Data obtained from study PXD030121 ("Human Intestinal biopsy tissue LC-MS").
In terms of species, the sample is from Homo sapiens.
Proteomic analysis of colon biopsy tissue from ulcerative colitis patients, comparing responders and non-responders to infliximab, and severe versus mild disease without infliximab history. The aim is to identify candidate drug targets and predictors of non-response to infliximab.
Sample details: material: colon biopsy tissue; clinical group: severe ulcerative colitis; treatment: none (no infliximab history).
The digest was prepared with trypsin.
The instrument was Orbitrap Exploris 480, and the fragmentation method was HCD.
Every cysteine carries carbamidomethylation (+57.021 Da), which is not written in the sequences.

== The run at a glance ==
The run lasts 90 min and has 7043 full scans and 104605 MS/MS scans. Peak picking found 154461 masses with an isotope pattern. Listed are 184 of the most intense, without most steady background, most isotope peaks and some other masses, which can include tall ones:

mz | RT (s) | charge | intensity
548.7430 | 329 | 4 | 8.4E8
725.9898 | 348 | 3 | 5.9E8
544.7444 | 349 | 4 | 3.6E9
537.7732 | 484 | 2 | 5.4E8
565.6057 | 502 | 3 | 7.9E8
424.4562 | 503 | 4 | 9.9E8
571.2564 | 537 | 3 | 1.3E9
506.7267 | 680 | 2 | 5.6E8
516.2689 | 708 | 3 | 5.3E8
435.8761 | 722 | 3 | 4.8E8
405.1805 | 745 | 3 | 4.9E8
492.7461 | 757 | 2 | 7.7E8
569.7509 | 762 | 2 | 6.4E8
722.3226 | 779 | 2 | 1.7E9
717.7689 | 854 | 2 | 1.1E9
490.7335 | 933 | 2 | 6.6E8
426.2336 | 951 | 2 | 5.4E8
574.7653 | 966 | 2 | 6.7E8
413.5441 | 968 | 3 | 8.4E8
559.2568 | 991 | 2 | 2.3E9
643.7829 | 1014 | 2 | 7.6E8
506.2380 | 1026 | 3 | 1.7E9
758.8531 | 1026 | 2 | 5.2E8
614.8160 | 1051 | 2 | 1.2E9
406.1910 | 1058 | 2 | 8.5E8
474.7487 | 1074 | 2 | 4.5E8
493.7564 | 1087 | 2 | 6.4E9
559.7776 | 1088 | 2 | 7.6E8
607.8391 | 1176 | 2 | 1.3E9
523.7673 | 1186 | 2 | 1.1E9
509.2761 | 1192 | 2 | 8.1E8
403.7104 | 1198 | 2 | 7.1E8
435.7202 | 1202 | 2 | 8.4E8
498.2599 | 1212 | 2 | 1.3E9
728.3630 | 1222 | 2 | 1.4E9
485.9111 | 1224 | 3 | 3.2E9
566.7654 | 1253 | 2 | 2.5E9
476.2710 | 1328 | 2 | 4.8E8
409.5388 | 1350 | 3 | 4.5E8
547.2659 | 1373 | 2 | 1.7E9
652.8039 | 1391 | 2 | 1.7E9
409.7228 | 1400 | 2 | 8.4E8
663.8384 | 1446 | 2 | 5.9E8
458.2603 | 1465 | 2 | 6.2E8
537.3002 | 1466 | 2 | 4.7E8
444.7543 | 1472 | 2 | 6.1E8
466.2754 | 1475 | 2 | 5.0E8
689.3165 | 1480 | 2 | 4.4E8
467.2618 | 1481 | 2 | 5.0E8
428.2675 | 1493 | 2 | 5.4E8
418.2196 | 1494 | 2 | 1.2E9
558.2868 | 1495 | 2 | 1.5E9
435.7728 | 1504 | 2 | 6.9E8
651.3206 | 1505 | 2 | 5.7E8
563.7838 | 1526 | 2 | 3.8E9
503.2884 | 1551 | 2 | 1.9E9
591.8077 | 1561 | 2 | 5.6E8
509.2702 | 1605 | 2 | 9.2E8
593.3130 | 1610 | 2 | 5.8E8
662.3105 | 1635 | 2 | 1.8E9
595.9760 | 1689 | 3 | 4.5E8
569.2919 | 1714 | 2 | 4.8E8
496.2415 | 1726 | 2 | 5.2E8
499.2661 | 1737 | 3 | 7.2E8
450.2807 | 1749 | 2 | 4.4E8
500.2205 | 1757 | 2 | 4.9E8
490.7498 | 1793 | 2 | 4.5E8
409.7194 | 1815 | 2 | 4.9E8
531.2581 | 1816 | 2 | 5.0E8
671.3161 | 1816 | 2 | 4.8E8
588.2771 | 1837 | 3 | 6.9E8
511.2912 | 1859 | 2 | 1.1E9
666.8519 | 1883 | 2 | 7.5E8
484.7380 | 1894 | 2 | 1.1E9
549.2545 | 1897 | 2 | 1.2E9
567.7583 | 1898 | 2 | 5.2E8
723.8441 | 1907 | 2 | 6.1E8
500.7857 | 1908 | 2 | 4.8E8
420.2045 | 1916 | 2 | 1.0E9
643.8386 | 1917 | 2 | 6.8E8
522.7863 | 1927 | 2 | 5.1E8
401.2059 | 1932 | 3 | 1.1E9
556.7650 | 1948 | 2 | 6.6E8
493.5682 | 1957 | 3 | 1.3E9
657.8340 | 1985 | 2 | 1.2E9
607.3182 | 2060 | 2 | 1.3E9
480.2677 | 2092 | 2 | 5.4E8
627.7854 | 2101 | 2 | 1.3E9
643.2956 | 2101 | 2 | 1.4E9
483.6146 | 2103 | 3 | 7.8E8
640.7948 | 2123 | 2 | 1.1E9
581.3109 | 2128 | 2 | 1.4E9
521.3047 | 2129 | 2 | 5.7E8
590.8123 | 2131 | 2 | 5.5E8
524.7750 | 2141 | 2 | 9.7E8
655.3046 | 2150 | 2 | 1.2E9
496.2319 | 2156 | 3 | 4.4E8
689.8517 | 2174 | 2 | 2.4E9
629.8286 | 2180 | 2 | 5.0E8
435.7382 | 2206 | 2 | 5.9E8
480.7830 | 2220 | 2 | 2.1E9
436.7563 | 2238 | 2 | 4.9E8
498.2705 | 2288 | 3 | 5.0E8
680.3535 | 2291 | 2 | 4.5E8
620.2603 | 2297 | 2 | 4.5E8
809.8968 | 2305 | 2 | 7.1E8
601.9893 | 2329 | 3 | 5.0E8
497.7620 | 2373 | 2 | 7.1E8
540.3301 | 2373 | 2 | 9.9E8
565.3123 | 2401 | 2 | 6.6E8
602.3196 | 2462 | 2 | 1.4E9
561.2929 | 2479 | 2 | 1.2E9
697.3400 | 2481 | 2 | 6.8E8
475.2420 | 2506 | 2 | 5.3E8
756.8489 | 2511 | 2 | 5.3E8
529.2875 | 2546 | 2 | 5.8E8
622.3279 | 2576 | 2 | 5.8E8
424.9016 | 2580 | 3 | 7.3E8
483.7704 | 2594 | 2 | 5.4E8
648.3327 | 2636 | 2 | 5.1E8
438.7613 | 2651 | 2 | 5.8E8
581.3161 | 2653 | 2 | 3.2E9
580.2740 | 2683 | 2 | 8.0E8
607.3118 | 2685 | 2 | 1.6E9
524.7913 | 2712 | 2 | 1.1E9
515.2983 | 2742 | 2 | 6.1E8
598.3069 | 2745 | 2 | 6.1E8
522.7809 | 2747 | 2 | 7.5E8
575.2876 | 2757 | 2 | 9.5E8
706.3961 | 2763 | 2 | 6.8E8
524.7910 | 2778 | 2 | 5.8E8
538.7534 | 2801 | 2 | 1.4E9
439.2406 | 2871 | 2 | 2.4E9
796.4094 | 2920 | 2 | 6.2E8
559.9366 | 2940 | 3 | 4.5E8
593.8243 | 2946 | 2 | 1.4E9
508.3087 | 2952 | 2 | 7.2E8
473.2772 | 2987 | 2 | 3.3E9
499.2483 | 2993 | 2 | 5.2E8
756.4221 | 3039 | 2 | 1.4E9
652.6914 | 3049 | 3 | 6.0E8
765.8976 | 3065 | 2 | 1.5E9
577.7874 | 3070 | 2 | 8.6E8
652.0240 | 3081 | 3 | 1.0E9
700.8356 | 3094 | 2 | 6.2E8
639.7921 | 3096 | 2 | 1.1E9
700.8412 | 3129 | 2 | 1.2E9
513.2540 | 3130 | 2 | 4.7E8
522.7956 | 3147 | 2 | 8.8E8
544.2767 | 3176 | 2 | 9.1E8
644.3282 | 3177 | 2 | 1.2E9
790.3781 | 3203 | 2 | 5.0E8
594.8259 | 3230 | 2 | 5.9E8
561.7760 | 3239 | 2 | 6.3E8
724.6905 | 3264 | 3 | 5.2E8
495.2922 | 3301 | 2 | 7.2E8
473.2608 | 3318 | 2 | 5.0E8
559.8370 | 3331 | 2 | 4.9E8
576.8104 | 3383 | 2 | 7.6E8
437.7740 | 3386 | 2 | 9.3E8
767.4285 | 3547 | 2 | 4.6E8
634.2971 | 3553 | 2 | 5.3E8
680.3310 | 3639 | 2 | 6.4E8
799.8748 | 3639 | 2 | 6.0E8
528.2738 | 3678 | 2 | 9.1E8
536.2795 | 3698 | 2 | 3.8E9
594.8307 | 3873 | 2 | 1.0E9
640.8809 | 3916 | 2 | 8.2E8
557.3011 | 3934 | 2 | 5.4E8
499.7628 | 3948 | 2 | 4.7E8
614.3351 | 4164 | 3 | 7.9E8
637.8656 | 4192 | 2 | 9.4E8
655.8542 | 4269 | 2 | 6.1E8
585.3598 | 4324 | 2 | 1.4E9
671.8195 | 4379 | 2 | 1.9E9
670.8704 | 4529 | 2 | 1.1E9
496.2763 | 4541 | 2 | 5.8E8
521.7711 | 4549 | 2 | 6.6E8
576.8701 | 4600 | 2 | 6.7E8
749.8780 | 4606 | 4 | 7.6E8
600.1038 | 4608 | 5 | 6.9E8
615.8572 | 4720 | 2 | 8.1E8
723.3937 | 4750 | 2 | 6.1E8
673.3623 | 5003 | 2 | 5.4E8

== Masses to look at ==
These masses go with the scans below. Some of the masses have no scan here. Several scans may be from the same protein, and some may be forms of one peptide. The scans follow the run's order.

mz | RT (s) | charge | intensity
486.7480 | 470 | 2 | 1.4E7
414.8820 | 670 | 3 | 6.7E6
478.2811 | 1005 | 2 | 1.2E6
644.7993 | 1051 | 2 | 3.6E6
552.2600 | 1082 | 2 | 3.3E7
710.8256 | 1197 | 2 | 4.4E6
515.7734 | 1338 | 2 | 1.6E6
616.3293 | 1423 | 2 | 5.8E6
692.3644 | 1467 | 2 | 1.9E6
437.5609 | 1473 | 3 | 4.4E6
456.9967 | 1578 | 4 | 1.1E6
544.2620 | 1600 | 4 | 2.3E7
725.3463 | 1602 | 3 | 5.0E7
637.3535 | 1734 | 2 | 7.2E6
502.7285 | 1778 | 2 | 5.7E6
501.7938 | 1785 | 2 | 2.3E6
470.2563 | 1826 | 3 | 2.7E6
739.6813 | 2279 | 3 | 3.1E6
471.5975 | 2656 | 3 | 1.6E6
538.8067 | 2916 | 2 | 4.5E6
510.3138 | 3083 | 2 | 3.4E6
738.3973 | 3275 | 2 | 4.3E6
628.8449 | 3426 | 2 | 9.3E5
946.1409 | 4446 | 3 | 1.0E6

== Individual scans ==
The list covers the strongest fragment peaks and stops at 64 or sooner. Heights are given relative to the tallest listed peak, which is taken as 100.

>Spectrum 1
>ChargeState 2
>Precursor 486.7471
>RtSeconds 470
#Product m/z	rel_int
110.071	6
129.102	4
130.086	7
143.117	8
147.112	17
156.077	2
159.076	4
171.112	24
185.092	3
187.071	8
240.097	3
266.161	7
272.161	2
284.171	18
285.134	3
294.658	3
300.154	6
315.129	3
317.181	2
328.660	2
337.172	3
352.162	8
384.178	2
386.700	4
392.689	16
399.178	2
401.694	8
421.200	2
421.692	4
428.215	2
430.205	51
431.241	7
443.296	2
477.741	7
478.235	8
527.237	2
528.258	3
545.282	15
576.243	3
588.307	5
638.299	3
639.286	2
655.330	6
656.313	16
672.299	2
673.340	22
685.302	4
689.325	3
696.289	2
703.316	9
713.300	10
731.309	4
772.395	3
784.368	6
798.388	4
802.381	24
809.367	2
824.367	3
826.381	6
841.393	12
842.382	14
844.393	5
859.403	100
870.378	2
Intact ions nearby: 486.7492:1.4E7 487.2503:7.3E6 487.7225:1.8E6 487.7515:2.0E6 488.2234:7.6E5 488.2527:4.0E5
Labelled peaks:
147.112,y1+ +K
284.171,y2+ +H
431.241,y3+ +F
545.282,y4+ +N
673.340,y5+ +Q
337.172,y5++
802.381,y6+ +E
401.694,y6++
859.403,y7+ +G
430.205,y7++
171.112,b2+ +LG
300.154,b3+ +E
428.215,b4+ +Q
689.325,b6+ +NF
826.381,b7+ +H
129.102,y1-H2O+
130.086,y1-NH3+
266.161,y2-H2O+
528.258,y4-NH3+
656.313,y5-NH3+
328.660,y5-NH3++
784.368,y6-H2O+
392.689,y6-H2O++
841.393,y7-H2O+
842.382,y7-NH3+
421.200,y7-H2O++
421.692,y7-NH3++
672.299,b6-NH3+
143.117,a2+
272.161,a3+
798.388,a7+
477.741,precursor-H2O++
478.235,precursor-NH3++
159.076,int GE-CO
187.071,int GE
285.134,int FH
315.129,int GEQ
399.178,int NFH
527.237,int QNFH
110.071,imm H
Proposed peptides:
- LGEQNFHK (near certain, 99%)
From: Collagen alpha-2(VI) chain (COL6A2, P12110)

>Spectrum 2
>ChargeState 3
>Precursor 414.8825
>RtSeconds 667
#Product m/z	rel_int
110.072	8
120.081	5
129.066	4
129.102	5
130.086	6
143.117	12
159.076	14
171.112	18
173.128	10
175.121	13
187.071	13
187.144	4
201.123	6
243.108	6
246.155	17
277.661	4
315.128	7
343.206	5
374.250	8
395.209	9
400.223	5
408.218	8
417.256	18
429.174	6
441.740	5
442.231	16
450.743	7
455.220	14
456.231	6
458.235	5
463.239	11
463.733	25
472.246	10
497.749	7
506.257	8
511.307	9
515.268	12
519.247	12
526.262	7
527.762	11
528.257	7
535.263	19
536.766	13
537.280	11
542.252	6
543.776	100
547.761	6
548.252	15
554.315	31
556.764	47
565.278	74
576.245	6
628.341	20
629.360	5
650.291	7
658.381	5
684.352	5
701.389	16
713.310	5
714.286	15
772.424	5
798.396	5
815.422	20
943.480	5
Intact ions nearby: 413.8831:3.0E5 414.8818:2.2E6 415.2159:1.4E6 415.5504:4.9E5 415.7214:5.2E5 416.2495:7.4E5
Against scan 1, the neutral mass is about 270.15 Da heavier. The peaks in common include that scan's b2+. Shifted by that mass: that scan's y1+ to 417.256 (y3+ here), y2+ to 554.315 (y4+ here), y3+ to 701.389 (y5+ here), y4+ to 815.422 (y6+ here), y5+ to 943.480 (y7+ here).
Labelled peaks:
175.121,y1+ +R
246.155,y2+ +A
417.256,y3+ +K[+43.0058]
554.315,y4+ +H
277.661,y4++
701.389,y5+ +F
815.422,y6+ +N
408.218,y6++
943.480,y7+ +Q
472.246,y7++
536.766,y8++ +E
565.278,y9++ +G
171.112,b2+ +LG
542.252,b5+ +EQN
684.352,y5-NH3+
798.396,y6-NH3+
463.733,y7-NH3++
527.762,y8-H2O++
528.257,y8-NH3++
556.764,y9-NH3++
143.117,a2+
159.076,int GE-CO
187.071,int GE
243.108,int QN
315.128,int GEQ
429.174,int GEQN
456.231,int FHK[+43.0058]
110.072,imm H
120.081,imm F
Proposed peptides:
- LGEQNFHK[+43.0058]AR (very likely, 90%)
From: Collagen alpha-2(VI) chain (COL6A2, P12110)

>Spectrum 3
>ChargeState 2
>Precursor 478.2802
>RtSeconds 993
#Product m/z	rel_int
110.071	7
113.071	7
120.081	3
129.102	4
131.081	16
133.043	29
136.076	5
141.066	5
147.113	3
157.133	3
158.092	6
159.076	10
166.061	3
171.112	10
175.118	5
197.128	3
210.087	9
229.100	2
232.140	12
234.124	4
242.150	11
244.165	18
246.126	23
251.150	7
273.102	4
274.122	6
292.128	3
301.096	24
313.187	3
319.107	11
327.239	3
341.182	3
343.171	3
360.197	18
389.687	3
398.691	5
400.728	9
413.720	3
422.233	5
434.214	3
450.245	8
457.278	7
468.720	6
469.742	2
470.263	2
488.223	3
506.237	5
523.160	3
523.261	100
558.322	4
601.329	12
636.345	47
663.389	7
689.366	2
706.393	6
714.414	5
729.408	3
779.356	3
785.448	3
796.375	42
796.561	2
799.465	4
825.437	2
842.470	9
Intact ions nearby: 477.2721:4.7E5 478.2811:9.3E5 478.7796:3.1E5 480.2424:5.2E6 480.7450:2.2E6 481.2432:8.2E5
Labelled peaks:
147.113,y1+ +K
244.165,y2+ +P
601.329,y5+ +AK[+43.0058]D
714.414,y6+ +I
785.448,y7+ +A
842.470,y8+ +G
171.112,b2+ +LG
242.150,b3+ +A
129.102,y1-H2O+
341.182,y3-H2O+
825.437,y8-NH3+
Proposed peptides:
- LGAIAK[+43.0058]DPK (toss-up, 40%)
- other (toss-up, 60%)
From: Collagen alpha-2(VI) chain (COL6A2, P12110), if the peptide is right

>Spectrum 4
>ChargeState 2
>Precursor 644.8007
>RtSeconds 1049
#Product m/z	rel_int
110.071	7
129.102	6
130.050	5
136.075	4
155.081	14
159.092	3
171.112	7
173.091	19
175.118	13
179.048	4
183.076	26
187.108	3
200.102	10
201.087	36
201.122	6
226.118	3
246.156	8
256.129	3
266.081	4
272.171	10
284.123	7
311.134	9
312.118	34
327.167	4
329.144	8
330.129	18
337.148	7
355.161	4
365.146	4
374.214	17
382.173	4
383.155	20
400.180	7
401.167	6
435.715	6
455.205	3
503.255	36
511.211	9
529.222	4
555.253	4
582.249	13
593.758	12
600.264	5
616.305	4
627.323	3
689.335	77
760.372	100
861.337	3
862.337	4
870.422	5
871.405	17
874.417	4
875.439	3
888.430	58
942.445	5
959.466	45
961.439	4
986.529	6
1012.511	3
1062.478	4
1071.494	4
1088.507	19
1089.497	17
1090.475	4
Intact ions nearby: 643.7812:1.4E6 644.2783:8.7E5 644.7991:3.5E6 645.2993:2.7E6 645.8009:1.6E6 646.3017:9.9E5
Labelled peaks:
175.118,y1+ +R
246.156,y2+ +A
374.214,y3+ +Q
503.255,y4+ +E
689.335,y5+ +W
760.372,y6+ +A
888.430,y7+ +Q
959.466,y8+ +A
1088.507,y9+ +E
201.087,b2+ +EA
330.129,b3+ +E
401.167,b4+ +A
529.222,b5+ +Q
600.264,b6+ +A
870.422,y7-H2O+
871.405,y7-NH3+
435.715,y7-H2O++
942.445,y8-NH3+
183.076,b2-H2O+
312.118,b3-H2O+
383.155,b4-H2O+
511.211,b5-H2O+
582.249,b6-H2O+
173.091,a2+
200.102,int AQ
311.134,int EAQ-H2O
329.144,int EAQ
400.180,int AEAQ
159.092,imm W
Proposed peptides:
- EAEAQAWEQAR (near certain, 99%)
From: Coiled-coil domain-containing protein 88B (CCDC88B, A6NC98)

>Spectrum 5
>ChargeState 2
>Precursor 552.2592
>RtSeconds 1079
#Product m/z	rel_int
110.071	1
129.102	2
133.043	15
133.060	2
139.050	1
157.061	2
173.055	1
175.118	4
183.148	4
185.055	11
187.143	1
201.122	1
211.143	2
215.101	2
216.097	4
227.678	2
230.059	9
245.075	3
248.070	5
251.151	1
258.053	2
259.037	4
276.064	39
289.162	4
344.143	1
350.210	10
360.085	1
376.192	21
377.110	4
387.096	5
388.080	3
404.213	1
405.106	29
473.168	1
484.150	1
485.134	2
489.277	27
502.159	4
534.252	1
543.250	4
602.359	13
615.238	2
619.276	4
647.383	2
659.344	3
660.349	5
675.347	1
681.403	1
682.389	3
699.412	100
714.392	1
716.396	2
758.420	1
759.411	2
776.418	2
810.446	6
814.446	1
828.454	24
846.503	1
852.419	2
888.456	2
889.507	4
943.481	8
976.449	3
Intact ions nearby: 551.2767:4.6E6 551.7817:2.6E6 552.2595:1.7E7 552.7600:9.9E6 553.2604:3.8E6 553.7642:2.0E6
Labelled peaks:
175.118,y1+ +R
289.162,y2+ +N
376.192,y3+ +S
489.277,y4+ +L
602.359,y5+ +I
699.412,y6+ +P
350.210,y6++
828.454,y7+ +E
943.481,y8+ +D
276.064,b2+ +CD
405.106,b3+ +E
502.159,b4+ +P
615.238,b5+ +I
681.403,y6-H2O+
682.389,y6-NH3+
810.446,y7-H2O+
258.053,b2-H2O+
387.096,b3-H2O+
484.150,b4-H2O+
133.043,a1+
248.070,a2+
377.110,a3+
543.250,precursor-H2O++
183.148,int PI-CO
201.122,int LS
211.143,int PI
245.075,int DE
Proposed peptides:
- CDEPILSNR (near certain, 99%)
From: Phosphatidylethanolamine-binding protein 1 (PEBP1, P30086)

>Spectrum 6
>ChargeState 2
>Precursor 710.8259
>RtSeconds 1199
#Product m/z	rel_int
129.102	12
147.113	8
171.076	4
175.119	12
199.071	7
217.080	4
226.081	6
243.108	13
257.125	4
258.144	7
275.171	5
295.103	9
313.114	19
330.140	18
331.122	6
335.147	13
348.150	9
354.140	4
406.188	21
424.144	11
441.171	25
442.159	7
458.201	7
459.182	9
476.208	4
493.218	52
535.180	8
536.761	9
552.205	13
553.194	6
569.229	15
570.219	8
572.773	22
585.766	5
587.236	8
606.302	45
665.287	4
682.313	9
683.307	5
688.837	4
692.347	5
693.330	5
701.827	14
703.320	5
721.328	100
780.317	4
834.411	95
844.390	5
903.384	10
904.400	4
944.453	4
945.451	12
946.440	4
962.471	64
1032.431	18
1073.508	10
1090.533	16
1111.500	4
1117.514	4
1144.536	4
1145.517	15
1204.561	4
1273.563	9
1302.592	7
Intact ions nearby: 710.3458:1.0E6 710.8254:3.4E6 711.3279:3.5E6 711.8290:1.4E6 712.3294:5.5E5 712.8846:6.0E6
Labelled peaks:
175.119,y1+ +R
335.147,y2+ +C
406.188,y3+ +A
493.218,y4+ +S
606.302,y5+ +L
721.328,y6+ +D
834.411,y7+ +L
962.471,y8+ +Q
1090.533,y9+ +Q
1204.561,y10+ +N
217.080,b2+ +ES
331.122,b3+ +N
459.182,b4+ +Q
587.236,b5+ +Q
703.320,y6-H2O+
944.453,y8-H2O+
945.451,y8-NH3+
1073.508,y9-NH3+
536.761,y9-H2O++
199.071,b2-H2O+
313.114,b3-H2O+
441.171,b4-H2O+
442.159,b4-NH3+
569.229,b5-H2O+
570.219,b5-NH3+
682.313,b6-H2O+
683.307,b6-NH3+
701.827,precursor-H2O++
243.108,int NQ
257.125,int QQ
330.140,int SNQ
458.201,int SNQQ
Proposed peptides:
- ESNQQLDLSACR (near certain, 99%)
From: Coiled-coil domain-containing protein 88B (CCDC88B, A6NC98)

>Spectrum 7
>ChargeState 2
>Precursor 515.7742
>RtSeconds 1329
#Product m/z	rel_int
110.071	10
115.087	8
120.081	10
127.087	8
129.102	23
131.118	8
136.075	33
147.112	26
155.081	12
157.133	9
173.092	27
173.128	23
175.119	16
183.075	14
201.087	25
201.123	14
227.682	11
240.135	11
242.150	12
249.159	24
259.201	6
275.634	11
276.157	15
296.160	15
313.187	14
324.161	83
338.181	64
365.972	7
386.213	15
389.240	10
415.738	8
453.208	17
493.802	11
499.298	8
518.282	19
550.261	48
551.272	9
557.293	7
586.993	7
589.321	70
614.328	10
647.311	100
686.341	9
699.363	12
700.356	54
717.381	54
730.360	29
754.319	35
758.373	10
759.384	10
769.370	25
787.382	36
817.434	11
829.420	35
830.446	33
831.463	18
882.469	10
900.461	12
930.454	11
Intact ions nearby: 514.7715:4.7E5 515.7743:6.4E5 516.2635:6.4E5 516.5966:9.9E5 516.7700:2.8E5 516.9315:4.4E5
Labelled peaks:
147.112,y1+ +K
276.157,y2+ +E
389.240,y3+ +L
518.282,y4+ +E
589.321,y5+ +A
717.381,y6+ +Q
830.446,y7+ +L
415.738,y7++
201.087,b2+ +EA
129.102,y1-H2O+
699.363,y6-H2O+
700.356,y6-NH3+
183.075,b2-H2O+
296.160,b3-H2O+
173.092,a2+
313.187,int ALQ
Proposed peptides:
- EALQAELEK (near certain, 99%)
From: Coiled-coil domain-containing protein 88B (CCDC88B, A6NC98)
Probable co-eluting peptide: LGEKEETIPPDYR, charge 3, m/z 516.26; its peaks: y1+ 175.119, y2+ 338.181, y3+ 453.208, y4+ 550.261, b5+ 557.293, y5+ 647.311, b6+ 686.341, b7+ 787.382

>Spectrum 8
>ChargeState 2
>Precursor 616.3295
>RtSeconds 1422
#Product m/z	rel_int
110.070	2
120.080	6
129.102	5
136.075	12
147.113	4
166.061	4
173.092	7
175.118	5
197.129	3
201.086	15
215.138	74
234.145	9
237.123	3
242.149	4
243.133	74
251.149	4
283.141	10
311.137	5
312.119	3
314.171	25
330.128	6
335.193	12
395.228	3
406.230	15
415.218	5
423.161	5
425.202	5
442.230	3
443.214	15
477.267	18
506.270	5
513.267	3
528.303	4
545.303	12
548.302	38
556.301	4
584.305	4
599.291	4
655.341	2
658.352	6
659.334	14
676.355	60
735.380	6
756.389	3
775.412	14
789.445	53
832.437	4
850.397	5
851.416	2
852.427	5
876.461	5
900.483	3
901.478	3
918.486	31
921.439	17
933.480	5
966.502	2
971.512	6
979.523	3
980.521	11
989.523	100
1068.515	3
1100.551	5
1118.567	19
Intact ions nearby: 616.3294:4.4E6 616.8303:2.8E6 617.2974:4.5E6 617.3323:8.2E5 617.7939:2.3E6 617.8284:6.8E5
Labelled peaks:
147.113,y1+ +K
234.145,y2+ +S
335.193,y3+ +T
406.230,y4+ +A
477.267,y5+ +A
548.302,y6+ +A
676.355,y7+ +Q
789.445,y8+ +L
395.228,y8++
918.486,y9+ +E
989.523,y10+ +A
1118.567,y11+ +E
243.133,b2+ +LE
314.171,b3+ +A
443.214,b4+ +E
556.301,b5+ +L
129.102,y1-H2O+
658.352,y7-H2O+
659.334,y7-NH3+
900.483,y9-H2O+
971.512,y10-H2O+
1100.551,y11-H2O+
425.202,b4-H2O+
1068.515,b11-NH3+
215.138,a2+
415.218,a4+
528.303,a5+
173.092,int AT
201.086,int EA
242.149,int LQ
312.119,int EAE-H2O
330.128,int EAE
442.230,int AELQ
901.478,y9-H2O+ 13C
Proposed peptides:
- LEAELQAAATSK (near certain, 99%)
From: Coiled-coil domain-containing protein 88B (CCDC88B, A6NC98)

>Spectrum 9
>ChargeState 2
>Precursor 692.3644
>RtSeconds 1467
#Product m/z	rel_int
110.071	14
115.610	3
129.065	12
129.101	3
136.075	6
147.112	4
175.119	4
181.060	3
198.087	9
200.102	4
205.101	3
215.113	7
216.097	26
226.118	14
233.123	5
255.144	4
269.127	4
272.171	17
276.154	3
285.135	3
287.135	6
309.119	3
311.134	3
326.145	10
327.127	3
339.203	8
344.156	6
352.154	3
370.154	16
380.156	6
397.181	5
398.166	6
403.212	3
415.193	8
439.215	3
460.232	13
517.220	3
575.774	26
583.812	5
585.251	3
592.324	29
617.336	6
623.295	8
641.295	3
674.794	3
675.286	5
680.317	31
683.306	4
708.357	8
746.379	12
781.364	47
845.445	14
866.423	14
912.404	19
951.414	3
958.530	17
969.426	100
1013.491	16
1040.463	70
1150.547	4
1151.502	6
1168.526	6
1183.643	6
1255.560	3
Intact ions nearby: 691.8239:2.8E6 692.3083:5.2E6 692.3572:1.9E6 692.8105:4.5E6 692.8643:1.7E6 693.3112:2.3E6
Labelled peaks:
175.119,y1+ +R
617.336,y5+
746.379,y6+ +E
845.445,y7+ +V
958.530,y8+ +L
1183.643,y10+ +PQ
592.324,y10++
583.812,y10-NH3++
Proposed peptides:
- AEPQLVETQNVR (very likely, 90%)
From: Coiled-coil domain-containing protein 88B (CCDC88B, A6NC98)
Probable co-eluting peptide: GASQAGMTGYGMPR, charge 2, m/z 692.31; its peaks: b2+ 129.065, b3+ 216.097, y2+ 272.171, b4+ 344.156, y3+ 403.212, b5+ 415.193, y4+ 460.232, y5+ 623.295, y6+ 680.317, y7+ 781.364, y8+ 912.404, y9+ 969.426, y10+ 1040.463, y11+ 1168.526, y12+ 1255.560

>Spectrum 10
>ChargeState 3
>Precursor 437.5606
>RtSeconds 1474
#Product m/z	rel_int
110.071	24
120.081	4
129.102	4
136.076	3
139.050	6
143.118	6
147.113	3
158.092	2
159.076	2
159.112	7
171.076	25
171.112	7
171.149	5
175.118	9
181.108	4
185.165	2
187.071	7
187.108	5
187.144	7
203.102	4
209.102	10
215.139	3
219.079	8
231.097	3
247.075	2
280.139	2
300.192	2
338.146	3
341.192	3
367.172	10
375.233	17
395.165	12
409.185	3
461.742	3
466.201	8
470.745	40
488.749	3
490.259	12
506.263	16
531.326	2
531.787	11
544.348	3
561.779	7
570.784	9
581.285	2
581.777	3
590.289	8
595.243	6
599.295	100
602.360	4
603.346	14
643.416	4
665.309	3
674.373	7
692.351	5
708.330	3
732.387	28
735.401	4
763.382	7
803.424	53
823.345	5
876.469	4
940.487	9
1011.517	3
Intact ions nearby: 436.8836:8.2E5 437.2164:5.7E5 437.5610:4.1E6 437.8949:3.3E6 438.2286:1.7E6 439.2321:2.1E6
Labelled peaks:
175.118,y1+ +R
375.233,y3+ +SL
490.259,y4+ +D
603.346,y5+ +L
732.387,y6+ +E
803.424,y7+ +A
940.487,y8+ +H
470.745,y8++
1011.517,y9+ +A
506.263,y9++
570.784,y10++ +E
599.295,y11++ +G
171.112,b2+ +LG
708.330,b7+
158.092,y1-NH3+
461.742,y8-H2O++
561.779,y10-H2O++
590.289,y11-H2O++
143.118,a2+
159.076,int GE-CO
181.108,int AH-CO
187.071,int GE
209.102,int AH
280.139,int AHA
338.146,int EAH
395.165,int GEAH
409.185,int EAHA
110.071,imm H
Proposed peptides:
- LGEAHAELDSLR (near certain, 99%)
From: Coiled-coil domain-containing protein 88B (CCDC88B, A6NC98)

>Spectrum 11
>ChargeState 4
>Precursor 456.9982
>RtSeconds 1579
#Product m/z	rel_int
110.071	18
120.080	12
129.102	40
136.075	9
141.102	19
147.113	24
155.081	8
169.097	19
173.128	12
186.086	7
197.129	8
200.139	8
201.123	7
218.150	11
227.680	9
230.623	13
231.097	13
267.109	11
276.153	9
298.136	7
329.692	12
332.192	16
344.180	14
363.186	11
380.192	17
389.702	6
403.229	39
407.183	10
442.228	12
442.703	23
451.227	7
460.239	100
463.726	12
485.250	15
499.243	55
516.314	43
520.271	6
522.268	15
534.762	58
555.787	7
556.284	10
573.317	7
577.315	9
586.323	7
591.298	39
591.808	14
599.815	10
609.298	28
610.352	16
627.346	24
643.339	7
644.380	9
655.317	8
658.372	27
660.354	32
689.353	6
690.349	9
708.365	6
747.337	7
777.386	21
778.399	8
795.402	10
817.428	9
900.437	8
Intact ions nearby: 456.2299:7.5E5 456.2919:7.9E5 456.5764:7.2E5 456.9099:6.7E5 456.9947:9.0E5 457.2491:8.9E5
Labelled peaks:
147.113,y1+ +K
218.150,y2+ +A
332.192,y3+ +N
403.229,y4+ +A
516.314,y5+ +L
169.097,b2+ +AP
747.337,b8+
442.703,b9++ +H
499.243,b10++ +L
534.762,b11++ +A
591.298,b12++ +L
129.102,y1-H2O+
200.139,y2-H2O+
201.123,y2-NH3+
627.346,y6-NH3+
795.402,b16-H2O++
141.102,a2+
110.071,imm H
Proposed peptides:
- APAEGPSHHLALQLANAK (near certain, 99%)
From: Coiled-coil domain-containing protein 88B (CCDC88B, A6NC98)

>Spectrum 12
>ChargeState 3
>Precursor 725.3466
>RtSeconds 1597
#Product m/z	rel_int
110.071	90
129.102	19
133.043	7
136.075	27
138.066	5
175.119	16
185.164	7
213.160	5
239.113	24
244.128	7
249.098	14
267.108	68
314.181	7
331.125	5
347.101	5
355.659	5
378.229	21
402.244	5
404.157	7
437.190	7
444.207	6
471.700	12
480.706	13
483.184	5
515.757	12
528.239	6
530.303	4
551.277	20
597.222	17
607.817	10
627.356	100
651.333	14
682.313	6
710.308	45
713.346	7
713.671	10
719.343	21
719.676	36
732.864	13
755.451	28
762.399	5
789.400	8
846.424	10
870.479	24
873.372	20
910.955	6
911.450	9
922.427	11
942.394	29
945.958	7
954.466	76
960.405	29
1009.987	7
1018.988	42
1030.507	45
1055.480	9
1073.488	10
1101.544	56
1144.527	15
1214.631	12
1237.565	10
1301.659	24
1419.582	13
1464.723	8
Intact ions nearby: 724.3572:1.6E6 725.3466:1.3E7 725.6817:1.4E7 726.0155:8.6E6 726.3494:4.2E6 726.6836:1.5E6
Labelled peaks:
175.119,y1+ +R
402.244,y3+ +QV
530.303,y4+ +Q
627.356,y5+ +P
314.181,y5++
755.451,y6+ +K
378.229,y6++
870.479,y7+ +D
1030.507,y8+ +C
515.757,y8++
1101.544,y9+ +A
551.277,y9++
1214.631,y10+ +I
607.817,y10++
1301.659,y11+ +S
651.333,y11++
1464.723,y12+ +Y
732.864,y12++
789.400,y13++ +L
846.424,y14++ +N
910.955,y15++ +E
954.466,y16++ +S
1018.988,y17++ +E
267.108,b2+ +HE
483.184,b4+ +SE
597.222,b5+ +N
710.308,b6+ +L
355.659,b6++
873.372,b7+ +Y
437.190,b7++
960.405,b8+ +S
480.706,b8++
1073.488,b9+ +I
1144.527,b10+ +A
1419.582,b12+ +CD
945.958,y16-NH3++
1009.987,y17-H2O++
249.098,b2-H2O+
942.394,b8-H2O+
471.700,b8-H2O++
1055.480,b9-H2O+
528.239,b9-H2O++
239.113,a2+
682.313,a6+
719.343,precursor-H2O+++
719.676,precursor-NH3+++
244.128,int DK
331.125,int SEN
347.101,int ACD
404.157,int CDK
444.207,int SENL
110.071,imm H
133.043,imm C(cam)
136.075,imm Y
911.450,y15++ 13C
Proposed peptides:
- HESENLYSIACDKPQQVR (near certain, 99%)
From: Collagen alpha-2(VI) chain (COL6A2, P12110)

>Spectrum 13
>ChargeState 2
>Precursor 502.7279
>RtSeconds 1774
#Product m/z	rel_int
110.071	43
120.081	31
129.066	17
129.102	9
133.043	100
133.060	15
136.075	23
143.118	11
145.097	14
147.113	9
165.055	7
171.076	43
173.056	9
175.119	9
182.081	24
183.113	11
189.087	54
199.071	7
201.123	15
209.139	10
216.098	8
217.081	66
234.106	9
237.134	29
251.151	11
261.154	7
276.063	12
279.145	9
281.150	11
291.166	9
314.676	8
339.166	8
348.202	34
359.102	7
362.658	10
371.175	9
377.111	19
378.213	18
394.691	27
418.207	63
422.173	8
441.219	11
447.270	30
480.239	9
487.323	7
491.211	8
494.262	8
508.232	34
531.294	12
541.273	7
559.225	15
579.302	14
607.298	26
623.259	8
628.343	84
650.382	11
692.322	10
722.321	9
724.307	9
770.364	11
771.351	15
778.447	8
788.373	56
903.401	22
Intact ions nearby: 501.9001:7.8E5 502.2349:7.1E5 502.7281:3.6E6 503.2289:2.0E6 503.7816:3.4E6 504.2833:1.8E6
Labelled peaks:
182.081,y1+ +Y
281.150,y2+ +V
418.207,y3+ +H
531.294,y4+ +I
628.343,y5+ +P
314.676,y5++
788.373,y6+ +C
394.691,y6++
903.401,y7+ +D
217.081,b2+ +TD
377.111,b3+ +C
724.307,b6+ +PIH
362.658,b6++
199.071,b2-H2O+
359.102,b3-H2O+
189.087,a2+
209.139,int HV-CO
237.134,int HV
251.151,int IH
276.063,int DC
348.202,int PIH
371.175,int CPI
447.270,int PIHV
508.232,int CPIH
110.071,imm H
133.043,imm C(cam)
136.075,imm Y
Proposed peptides:
- TDCPIHVY (near certain, 99%)
From: Collagen alpha-2(VI) chain (COL6A2, P12110)

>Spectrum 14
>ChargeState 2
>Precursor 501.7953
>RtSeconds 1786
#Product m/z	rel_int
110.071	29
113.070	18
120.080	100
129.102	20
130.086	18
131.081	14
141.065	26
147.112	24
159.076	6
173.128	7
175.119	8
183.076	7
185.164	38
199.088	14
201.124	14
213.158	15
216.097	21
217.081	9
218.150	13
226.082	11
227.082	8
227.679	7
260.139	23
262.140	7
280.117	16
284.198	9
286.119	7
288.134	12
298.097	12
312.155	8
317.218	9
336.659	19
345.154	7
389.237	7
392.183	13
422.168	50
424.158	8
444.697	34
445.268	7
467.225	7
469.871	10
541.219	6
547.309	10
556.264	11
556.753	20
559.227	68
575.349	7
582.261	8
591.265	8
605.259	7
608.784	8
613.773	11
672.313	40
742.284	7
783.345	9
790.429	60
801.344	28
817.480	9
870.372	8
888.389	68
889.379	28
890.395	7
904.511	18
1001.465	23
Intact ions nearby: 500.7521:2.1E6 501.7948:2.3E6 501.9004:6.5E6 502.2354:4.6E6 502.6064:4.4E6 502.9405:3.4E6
Labelled peaks:
147.112,y1+ +K
547.309,y5+
790.429,y8+ +SGV
213.158,b2+ +VL
129.102,y1-H2O+
130.086,y1-NH3+
185.164,a2+
Proposed peptides:
- VLSGVLEASK (very likely, 90%)
From: Coiled-coil domain-containing protein 88B (CCDC88B, A6NC98)

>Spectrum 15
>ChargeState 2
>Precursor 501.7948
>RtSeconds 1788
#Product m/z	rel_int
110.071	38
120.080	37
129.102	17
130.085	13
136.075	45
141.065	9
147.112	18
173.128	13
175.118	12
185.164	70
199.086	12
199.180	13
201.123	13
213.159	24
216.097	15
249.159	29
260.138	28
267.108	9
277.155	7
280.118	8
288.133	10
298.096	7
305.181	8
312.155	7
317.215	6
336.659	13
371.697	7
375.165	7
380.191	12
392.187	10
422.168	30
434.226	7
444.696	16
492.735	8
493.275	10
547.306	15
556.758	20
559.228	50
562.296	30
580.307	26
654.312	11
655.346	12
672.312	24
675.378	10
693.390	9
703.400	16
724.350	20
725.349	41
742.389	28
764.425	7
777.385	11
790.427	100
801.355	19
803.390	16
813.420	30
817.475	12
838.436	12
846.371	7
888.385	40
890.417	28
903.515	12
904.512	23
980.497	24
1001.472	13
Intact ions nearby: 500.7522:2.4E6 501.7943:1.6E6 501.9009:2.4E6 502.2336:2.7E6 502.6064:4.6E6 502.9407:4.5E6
Same precursor as scan 14 and at about the same time. Shared peaks include scan 14's b2+, y1+, y5+ and y8+.
Labelled peaks:
147.112,y1+ +K
305.181,y3+ +AS
434.226,y4+ +E
547.306,y5+ +L
703.400,y7+ +GV
790.427,y8+ +S
903.515,y9+ +L
213.159,b2+ +VL
129.102,y1-H2O+
130.085,y1-NH3+
185.164,a2+
Proposed peptides:
- VLSGVLEASK (near certain, 99%)
From: Coiled-coil domain-containing protein 88B (CCDC88B, A6NC98)
Probable co-eluting peptide: HELLSLASSNHLGK, charge 3, m/z 502.61; its peaks: b2+ 267.108, y3+ 317.215, b3+ 380.191, b4+ 493.275, b5+ 580.307, y6+ 655.346, b6+ 693.390, b7+ 764.425, y8+ 813.420

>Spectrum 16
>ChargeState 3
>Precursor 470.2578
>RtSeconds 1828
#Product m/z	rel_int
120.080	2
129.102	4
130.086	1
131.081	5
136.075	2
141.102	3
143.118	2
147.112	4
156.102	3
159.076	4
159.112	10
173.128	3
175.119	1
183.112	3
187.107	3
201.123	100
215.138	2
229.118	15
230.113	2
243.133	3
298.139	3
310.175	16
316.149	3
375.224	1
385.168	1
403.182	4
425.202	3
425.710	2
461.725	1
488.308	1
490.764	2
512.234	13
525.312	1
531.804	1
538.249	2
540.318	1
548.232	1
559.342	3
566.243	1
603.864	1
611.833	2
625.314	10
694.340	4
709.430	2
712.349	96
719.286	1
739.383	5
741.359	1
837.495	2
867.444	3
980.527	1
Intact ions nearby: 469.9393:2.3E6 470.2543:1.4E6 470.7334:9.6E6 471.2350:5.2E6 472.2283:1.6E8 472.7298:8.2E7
Labelled peaks:
175.119,y1+ +R
739.383,y6+
867.444,y7+ +Q
980.527,y8+ +I
490.764,y8++
611.833,y10++ +LE
187.107,b2+ +SV
425.710,y7-NH3++
159.112,a2+
Proposed peptides:
- SVLEIQGQELHR (very likely, 90%)
From: Coiled-coil domain-containing protein 88B (CCDC88B, A6NC98)

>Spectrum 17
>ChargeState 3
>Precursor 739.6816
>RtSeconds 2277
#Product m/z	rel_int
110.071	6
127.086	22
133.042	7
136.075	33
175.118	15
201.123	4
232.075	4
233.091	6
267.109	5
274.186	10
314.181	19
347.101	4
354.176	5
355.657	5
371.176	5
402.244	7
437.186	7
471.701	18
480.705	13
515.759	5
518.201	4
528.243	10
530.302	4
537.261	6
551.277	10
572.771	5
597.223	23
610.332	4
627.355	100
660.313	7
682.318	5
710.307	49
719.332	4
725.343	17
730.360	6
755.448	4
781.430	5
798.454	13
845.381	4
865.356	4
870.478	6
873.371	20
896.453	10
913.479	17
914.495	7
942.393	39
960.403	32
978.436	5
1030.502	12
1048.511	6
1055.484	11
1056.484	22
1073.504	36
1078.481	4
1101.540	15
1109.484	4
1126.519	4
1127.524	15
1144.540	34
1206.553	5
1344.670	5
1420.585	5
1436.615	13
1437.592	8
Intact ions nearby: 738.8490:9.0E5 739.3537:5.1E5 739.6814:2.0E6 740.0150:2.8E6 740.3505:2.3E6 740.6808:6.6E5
Labelled peaks: none
Proposed peptides: unknown

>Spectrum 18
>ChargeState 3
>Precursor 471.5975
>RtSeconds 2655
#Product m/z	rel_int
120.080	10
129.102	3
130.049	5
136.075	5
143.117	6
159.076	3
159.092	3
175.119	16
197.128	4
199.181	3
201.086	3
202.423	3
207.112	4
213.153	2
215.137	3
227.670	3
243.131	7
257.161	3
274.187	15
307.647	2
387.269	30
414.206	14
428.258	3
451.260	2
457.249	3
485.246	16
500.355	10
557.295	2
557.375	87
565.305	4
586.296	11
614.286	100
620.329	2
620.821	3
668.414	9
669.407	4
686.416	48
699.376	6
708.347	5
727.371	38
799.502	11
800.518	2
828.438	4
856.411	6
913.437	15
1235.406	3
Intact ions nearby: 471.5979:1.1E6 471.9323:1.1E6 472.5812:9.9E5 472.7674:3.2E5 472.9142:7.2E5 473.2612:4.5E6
Labelled peaks:
175.119,y1+ +R
274.187,y2+ +V
387.269,y3+ +L
500.355,y4+ +L
557.375,y5+ +G
686.416,y6+ +E
799.502,y7+ +L
414.206,b3+ +RQE
485.246,b4+ +A
243.131,b4++
614.286,b5+ +E
307.647,b5++
727.371,b6+ +L
856.411,b7+ +E
913.437,b8+ +G
257.161,y2-NH3+
668.414,y6-H2O+
620.329,y11-NH3++
457.249,a4+
586.296,a5+
699.376,a6+
201.086,int EA
Proposed peptides:
- RQEAELEGLLVR (near certain, 99%)
From: Coiled-coil domain-containing protein 88B (CCDC88B, A6NC98)

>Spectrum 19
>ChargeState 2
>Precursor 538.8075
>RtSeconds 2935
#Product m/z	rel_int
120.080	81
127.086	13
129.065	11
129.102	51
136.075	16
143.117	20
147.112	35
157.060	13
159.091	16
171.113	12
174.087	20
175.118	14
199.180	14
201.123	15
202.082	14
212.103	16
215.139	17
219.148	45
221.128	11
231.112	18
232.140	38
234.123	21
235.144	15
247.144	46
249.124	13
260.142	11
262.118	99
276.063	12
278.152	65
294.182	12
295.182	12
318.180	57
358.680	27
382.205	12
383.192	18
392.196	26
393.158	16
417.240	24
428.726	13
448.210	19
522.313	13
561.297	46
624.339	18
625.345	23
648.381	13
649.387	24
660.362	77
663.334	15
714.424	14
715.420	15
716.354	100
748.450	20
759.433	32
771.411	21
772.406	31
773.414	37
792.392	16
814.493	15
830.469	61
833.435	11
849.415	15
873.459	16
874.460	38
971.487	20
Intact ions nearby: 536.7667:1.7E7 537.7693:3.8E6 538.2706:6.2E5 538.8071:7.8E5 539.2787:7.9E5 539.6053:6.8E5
Labelled peaks:
175.118,y1+ +R
232.140,y2+ +G
448.210,y4+ +TD
561.297,y5+ +I
660.362,y6+ +V
759.433,y7+ +V
830.469,y8+ +A
247.144,b2+ +VF
318.180,b3+ +A
219.148,a2+
120.080,imm F
Proposed peptides:
- VFAVVITDGR (near certain, 99%)
From: Collagen alpha-2(VI) chain (COL6A2, P12110)

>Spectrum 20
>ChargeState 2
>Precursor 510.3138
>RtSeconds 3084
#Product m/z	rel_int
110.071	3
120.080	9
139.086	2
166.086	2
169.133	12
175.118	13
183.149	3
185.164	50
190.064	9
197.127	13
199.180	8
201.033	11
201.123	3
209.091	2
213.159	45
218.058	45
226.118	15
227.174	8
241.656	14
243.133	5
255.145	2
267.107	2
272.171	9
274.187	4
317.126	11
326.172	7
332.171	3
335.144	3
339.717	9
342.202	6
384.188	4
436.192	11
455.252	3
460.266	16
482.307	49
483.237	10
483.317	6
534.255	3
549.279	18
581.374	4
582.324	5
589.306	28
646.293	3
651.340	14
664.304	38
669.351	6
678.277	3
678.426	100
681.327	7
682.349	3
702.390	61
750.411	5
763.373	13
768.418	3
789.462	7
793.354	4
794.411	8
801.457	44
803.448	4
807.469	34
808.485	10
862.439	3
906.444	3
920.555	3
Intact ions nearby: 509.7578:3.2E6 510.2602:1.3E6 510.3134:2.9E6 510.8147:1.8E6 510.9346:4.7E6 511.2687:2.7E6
Labelled peaks:
175.118,y1+ +R
272.171,y2+ +P
482.307,y4+ +PL
241.656,y4++
581.374,y5+ +V
678.426,y6+ +P
339.717,y6++
807.469,y7+ +E
920.555,y8+ +L
213.159,b2+ +VL
342.202,b3+ +E
255.145,y2-NH3+
789.462,y7-H2O+
185.164,a2+
243.133,int LE
326.172,int EPV
Proposed peptides:
- VLEPVPLPR (near certain, 99%)
From: Coiled-coil domain-containing protein 88B (CCDC88B, A6NC98)
Probable co-eluting peptide: VPTANVSVVDLTCR, charge 3, m/z 510.93; its peaks: b2+ 197.127, y4+ 549.279, b6+ 582.324, y5+ 664.304, b7+ 669.351, y6+ 763.373, b8+ 768.418, y7+ 862.439

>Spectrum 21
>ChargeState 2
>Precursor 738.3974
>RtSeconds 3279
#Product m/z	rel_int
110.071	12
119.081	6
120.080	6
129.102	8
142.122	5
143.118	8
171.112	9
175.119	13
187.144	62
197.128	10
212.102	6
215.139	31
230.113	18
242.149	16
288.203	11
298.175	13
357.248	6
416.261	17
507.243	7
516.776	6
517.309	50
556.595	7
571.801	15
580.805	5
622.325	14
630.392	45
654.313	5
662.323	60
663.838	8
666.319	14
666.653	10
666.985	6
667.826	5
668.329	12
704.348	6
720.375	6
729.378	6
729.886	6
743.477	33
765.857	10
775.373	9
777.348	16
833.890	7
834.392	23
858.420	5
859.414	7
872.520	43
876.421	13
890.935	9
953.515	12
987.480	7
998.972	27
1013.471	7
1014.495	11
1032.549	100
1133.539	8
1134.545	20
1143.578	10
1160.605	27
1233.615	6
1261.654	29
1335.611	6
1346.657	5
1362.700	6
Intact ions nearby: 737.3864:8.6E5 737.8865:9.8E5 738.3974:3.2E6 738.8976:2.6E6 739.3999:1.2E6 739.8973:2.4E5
Labelled peaks:
175.119,y1+ +R
288.203,y2+ +L
416.261,y3+ +Q
517.309,y4+ +T
630.392,y5+ +L
743.477,y6+ +L
872.520,y7+ +E
1032.549,y8+ +C
516.776,y8++
1160.605,y9+ +Q
580.805,y9++
1261.654,y10+ +T
1362.700,y11+ +T
215.139,b2+ +LT
1143.578,y9-NH3+
571.801,y9-H2O++
622.325,y10-H2O++
197.128,b2-H2O+
298.175,b3-H2O+
187.144,a2+
729.886,precursor-NH3++
212.102,int TQ-H2O
230.113,int TQ
242.149,int QL
Proposed peptides:
- LTTQCELLTQLR (near certain, 99%)
From: Coiled-coil domain-containing protein 88B (CCDC88B, A6NC98)

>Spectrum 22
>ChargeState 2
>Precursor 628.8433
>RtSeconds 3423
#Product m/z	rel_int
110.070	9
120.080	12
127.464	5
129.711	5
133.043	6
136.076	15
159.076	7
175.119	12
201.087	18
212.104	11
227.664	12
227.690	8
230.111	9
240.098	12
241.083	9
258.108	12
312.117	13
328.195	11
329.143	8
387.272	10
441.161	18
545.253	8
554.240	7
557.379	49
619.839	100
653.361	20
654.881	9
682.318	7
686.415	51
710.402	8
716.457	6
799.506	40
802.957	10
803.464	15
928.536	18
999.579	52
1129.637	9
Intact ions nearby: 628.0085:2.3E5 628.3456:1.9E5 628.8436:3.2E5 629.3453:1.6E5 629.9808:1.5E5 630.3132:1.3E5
Against scan 18, the neutral mass is about 156.10 Da lighter. Recurring here: scan 18's y1+, y3+, y5+, y6+ and y7+. Moved by the same mass: scan 18's b3+ to 258.108 (b2+ here), b4+ to 329.143 (b3+ here).
Labelled peaks:
175.119,y1+ +R
387.272,y3+ +LV
557.379,y5+ +GL
686.415,y6+ +E
799.506,y7+ +L
928.536,y8+ +E
999.579,y9+ +A
258.108,b2+ +QE
329.143,b3+ +A
240.098,b2-H2O+
241.083,b2-NH3+
312.117,b3-NH3+
441.161,b4-NH3+
554.240,b5-NH3+
230.111,a2+
619.839,precursor-H2O++
201.087,int EA
Proposed peptides:
- QEAELEGLLVR (near certain, 99%)
From: Coiled-coil domain-containing protein 88B (CCDC88B, A6NC98)

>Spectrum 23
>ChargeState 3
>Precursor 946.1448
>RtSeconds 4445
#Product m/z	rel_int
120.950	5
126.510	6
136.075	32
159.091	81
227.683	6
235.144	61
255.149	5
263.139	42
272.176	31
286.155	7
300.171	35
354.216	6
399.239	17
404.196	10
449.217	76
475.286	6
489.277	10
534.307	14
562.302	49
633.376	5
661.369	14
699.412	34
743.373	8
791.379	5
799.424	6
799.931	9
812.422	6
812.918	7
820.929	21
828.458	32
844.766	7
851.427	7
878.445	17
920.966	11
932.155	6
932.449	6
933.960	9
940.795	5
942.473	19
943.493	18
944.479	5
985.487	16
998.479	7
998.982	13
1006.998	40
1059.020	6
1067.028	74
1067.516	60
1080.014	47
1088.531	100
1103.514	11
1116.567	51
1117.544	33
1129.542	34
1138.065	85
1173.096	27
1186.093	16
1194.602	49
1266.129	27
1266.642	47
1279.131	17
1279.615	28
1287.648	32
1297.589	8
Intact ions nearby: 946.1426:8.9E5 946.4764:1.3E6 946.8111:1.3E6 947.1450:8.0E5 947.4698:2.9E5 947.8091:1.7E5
Against scan 5, this peptide measures about 1732.91 Da heavier. Shared peaks include scan 5's y4+, y6+, y7+ and y8+.
Labelled peaks:
489.277,y4+
699.412,y6+ +PI
828.458,y7+ +E
943.493,y8+ +D
1103.514,y9+ +C
820.929,y13++
878.445,y14++ +D
942.473,y15++ +Q
1006.998,y16++ +E
1088.531,y17++ +Y
1138.065,y18++ +V
1194.602,y19++ +L
1287.648,y20++ +W
263.139,b2+ +YV
449.217,b3+ +W
562.302,b4+ +L
661.369,b5+ +V
812.422,y13-NH3++
933.960,y15-NH3++
998.479,y16-NH3++
1080.014,y17-NH3++
1129.542,y18-NH3++
1186.093,y19-NH3++
1279.131,y20-NH3++
1266.129,b20-NH3++
235.144,a2+
534.307,a4+
633.376,a5+
272.176,int WL-CO
286.155,int VW
300.171,int WL
399.239,int VWL
136.075,imm Y
159.091,imm W
812.918,y13-NH3++ 13C
998.982,y16-NH3++ 13C
Proposed peptides:
- YVWLVYEQDRPLK[+43.0058]CDEPILSNR (likely, 80%)
- other (long shot, 20%)
From: Phosphatidylethanolamine-binding protein 1 (PEBP1, P30086), if the peptide is right

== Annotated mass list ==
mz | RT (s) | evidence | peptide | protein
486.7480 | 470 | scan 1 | LGEQNFHK | COL6A2
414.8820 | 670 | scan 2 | LGEQNFHK[+43.0058]AR | COL6A2
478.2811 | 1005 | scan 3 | LGAIAK[+43.0058]DPK (only a guess) | COL6A2, if the peptide is right
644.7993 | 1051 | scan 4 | EAEAQAWEQAR | CCDC88B
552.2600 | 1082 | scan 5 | CDEPILSNR | PEBP1
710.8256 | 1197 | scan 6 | ESNQQLDLSACR | CCDC88B
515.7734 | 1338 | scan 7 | EALQAELEK | CCDC88B
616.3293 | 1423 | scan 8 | LEAELQAAATSK | CCDC88B
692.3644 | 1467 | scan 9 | AEPQLVETQNVR | CCDC88B
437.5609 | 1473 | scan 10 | LGEAHAELDSLR | CCDC88B
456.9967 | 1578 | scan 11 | APAEGPSHHLALQLANAK | CCDC88B
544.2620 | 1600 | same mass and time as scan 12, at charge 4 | HESENLYSIACDKPQQVR | COL6A2
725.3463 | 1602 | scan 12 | HESENLYSIACDKPQQVR | COL6A2
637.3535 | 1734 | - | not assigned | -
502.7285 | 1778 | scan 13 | TDCPIHVY | COL6A2
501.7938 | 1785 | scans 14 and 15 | VLSGVLEASK | CCDC88B
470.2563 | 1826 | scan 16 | SVLEIQGQELHR | CCDC88B
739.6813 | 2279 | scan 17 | not assigned | -
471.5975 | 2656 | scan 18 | RQEAELEGLLVR | CCDC88B
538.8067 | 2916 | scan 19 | VFAVVITDGR | COL6A2
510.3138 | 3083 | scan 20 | VLEPVPLPR | CCDC88B
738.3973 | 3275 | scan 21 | LTTQCELLTQLR | CCDC88B
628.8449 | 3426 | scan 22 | QEAELEGLLVR | CCDC88B
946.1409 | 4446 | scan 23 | YVWLVYEQDRPLK[+43.0058]CDEPILSNR (uncertain) | PEBP1, if the peptide is right

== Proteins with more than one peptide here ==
- Scans 1, 2, 12, 13 and 19: 5 peptides of Collagen alpha-2(VI) chain (COL6A2, P12110). These scans cover residues 41-48, 725-734, 767-784 and 844-853 of its 1019 residues. Scan 3 may belong here too.
- Scans 4, 6, 7, 8, 9, 10, 11, 14, 15, 16, 18, 20, 21 and 22: 13 peptides of Coiled-coil domain-containing protein 88B (CCDC88B, A6NC98). These scans cover residues 247-264, 358-367, 398-409, 782-792, 868-876, 923-934, 968-979, 1037-1048, 1087-1098, 1212-1235 and 1301-1309 of its 1476 residues.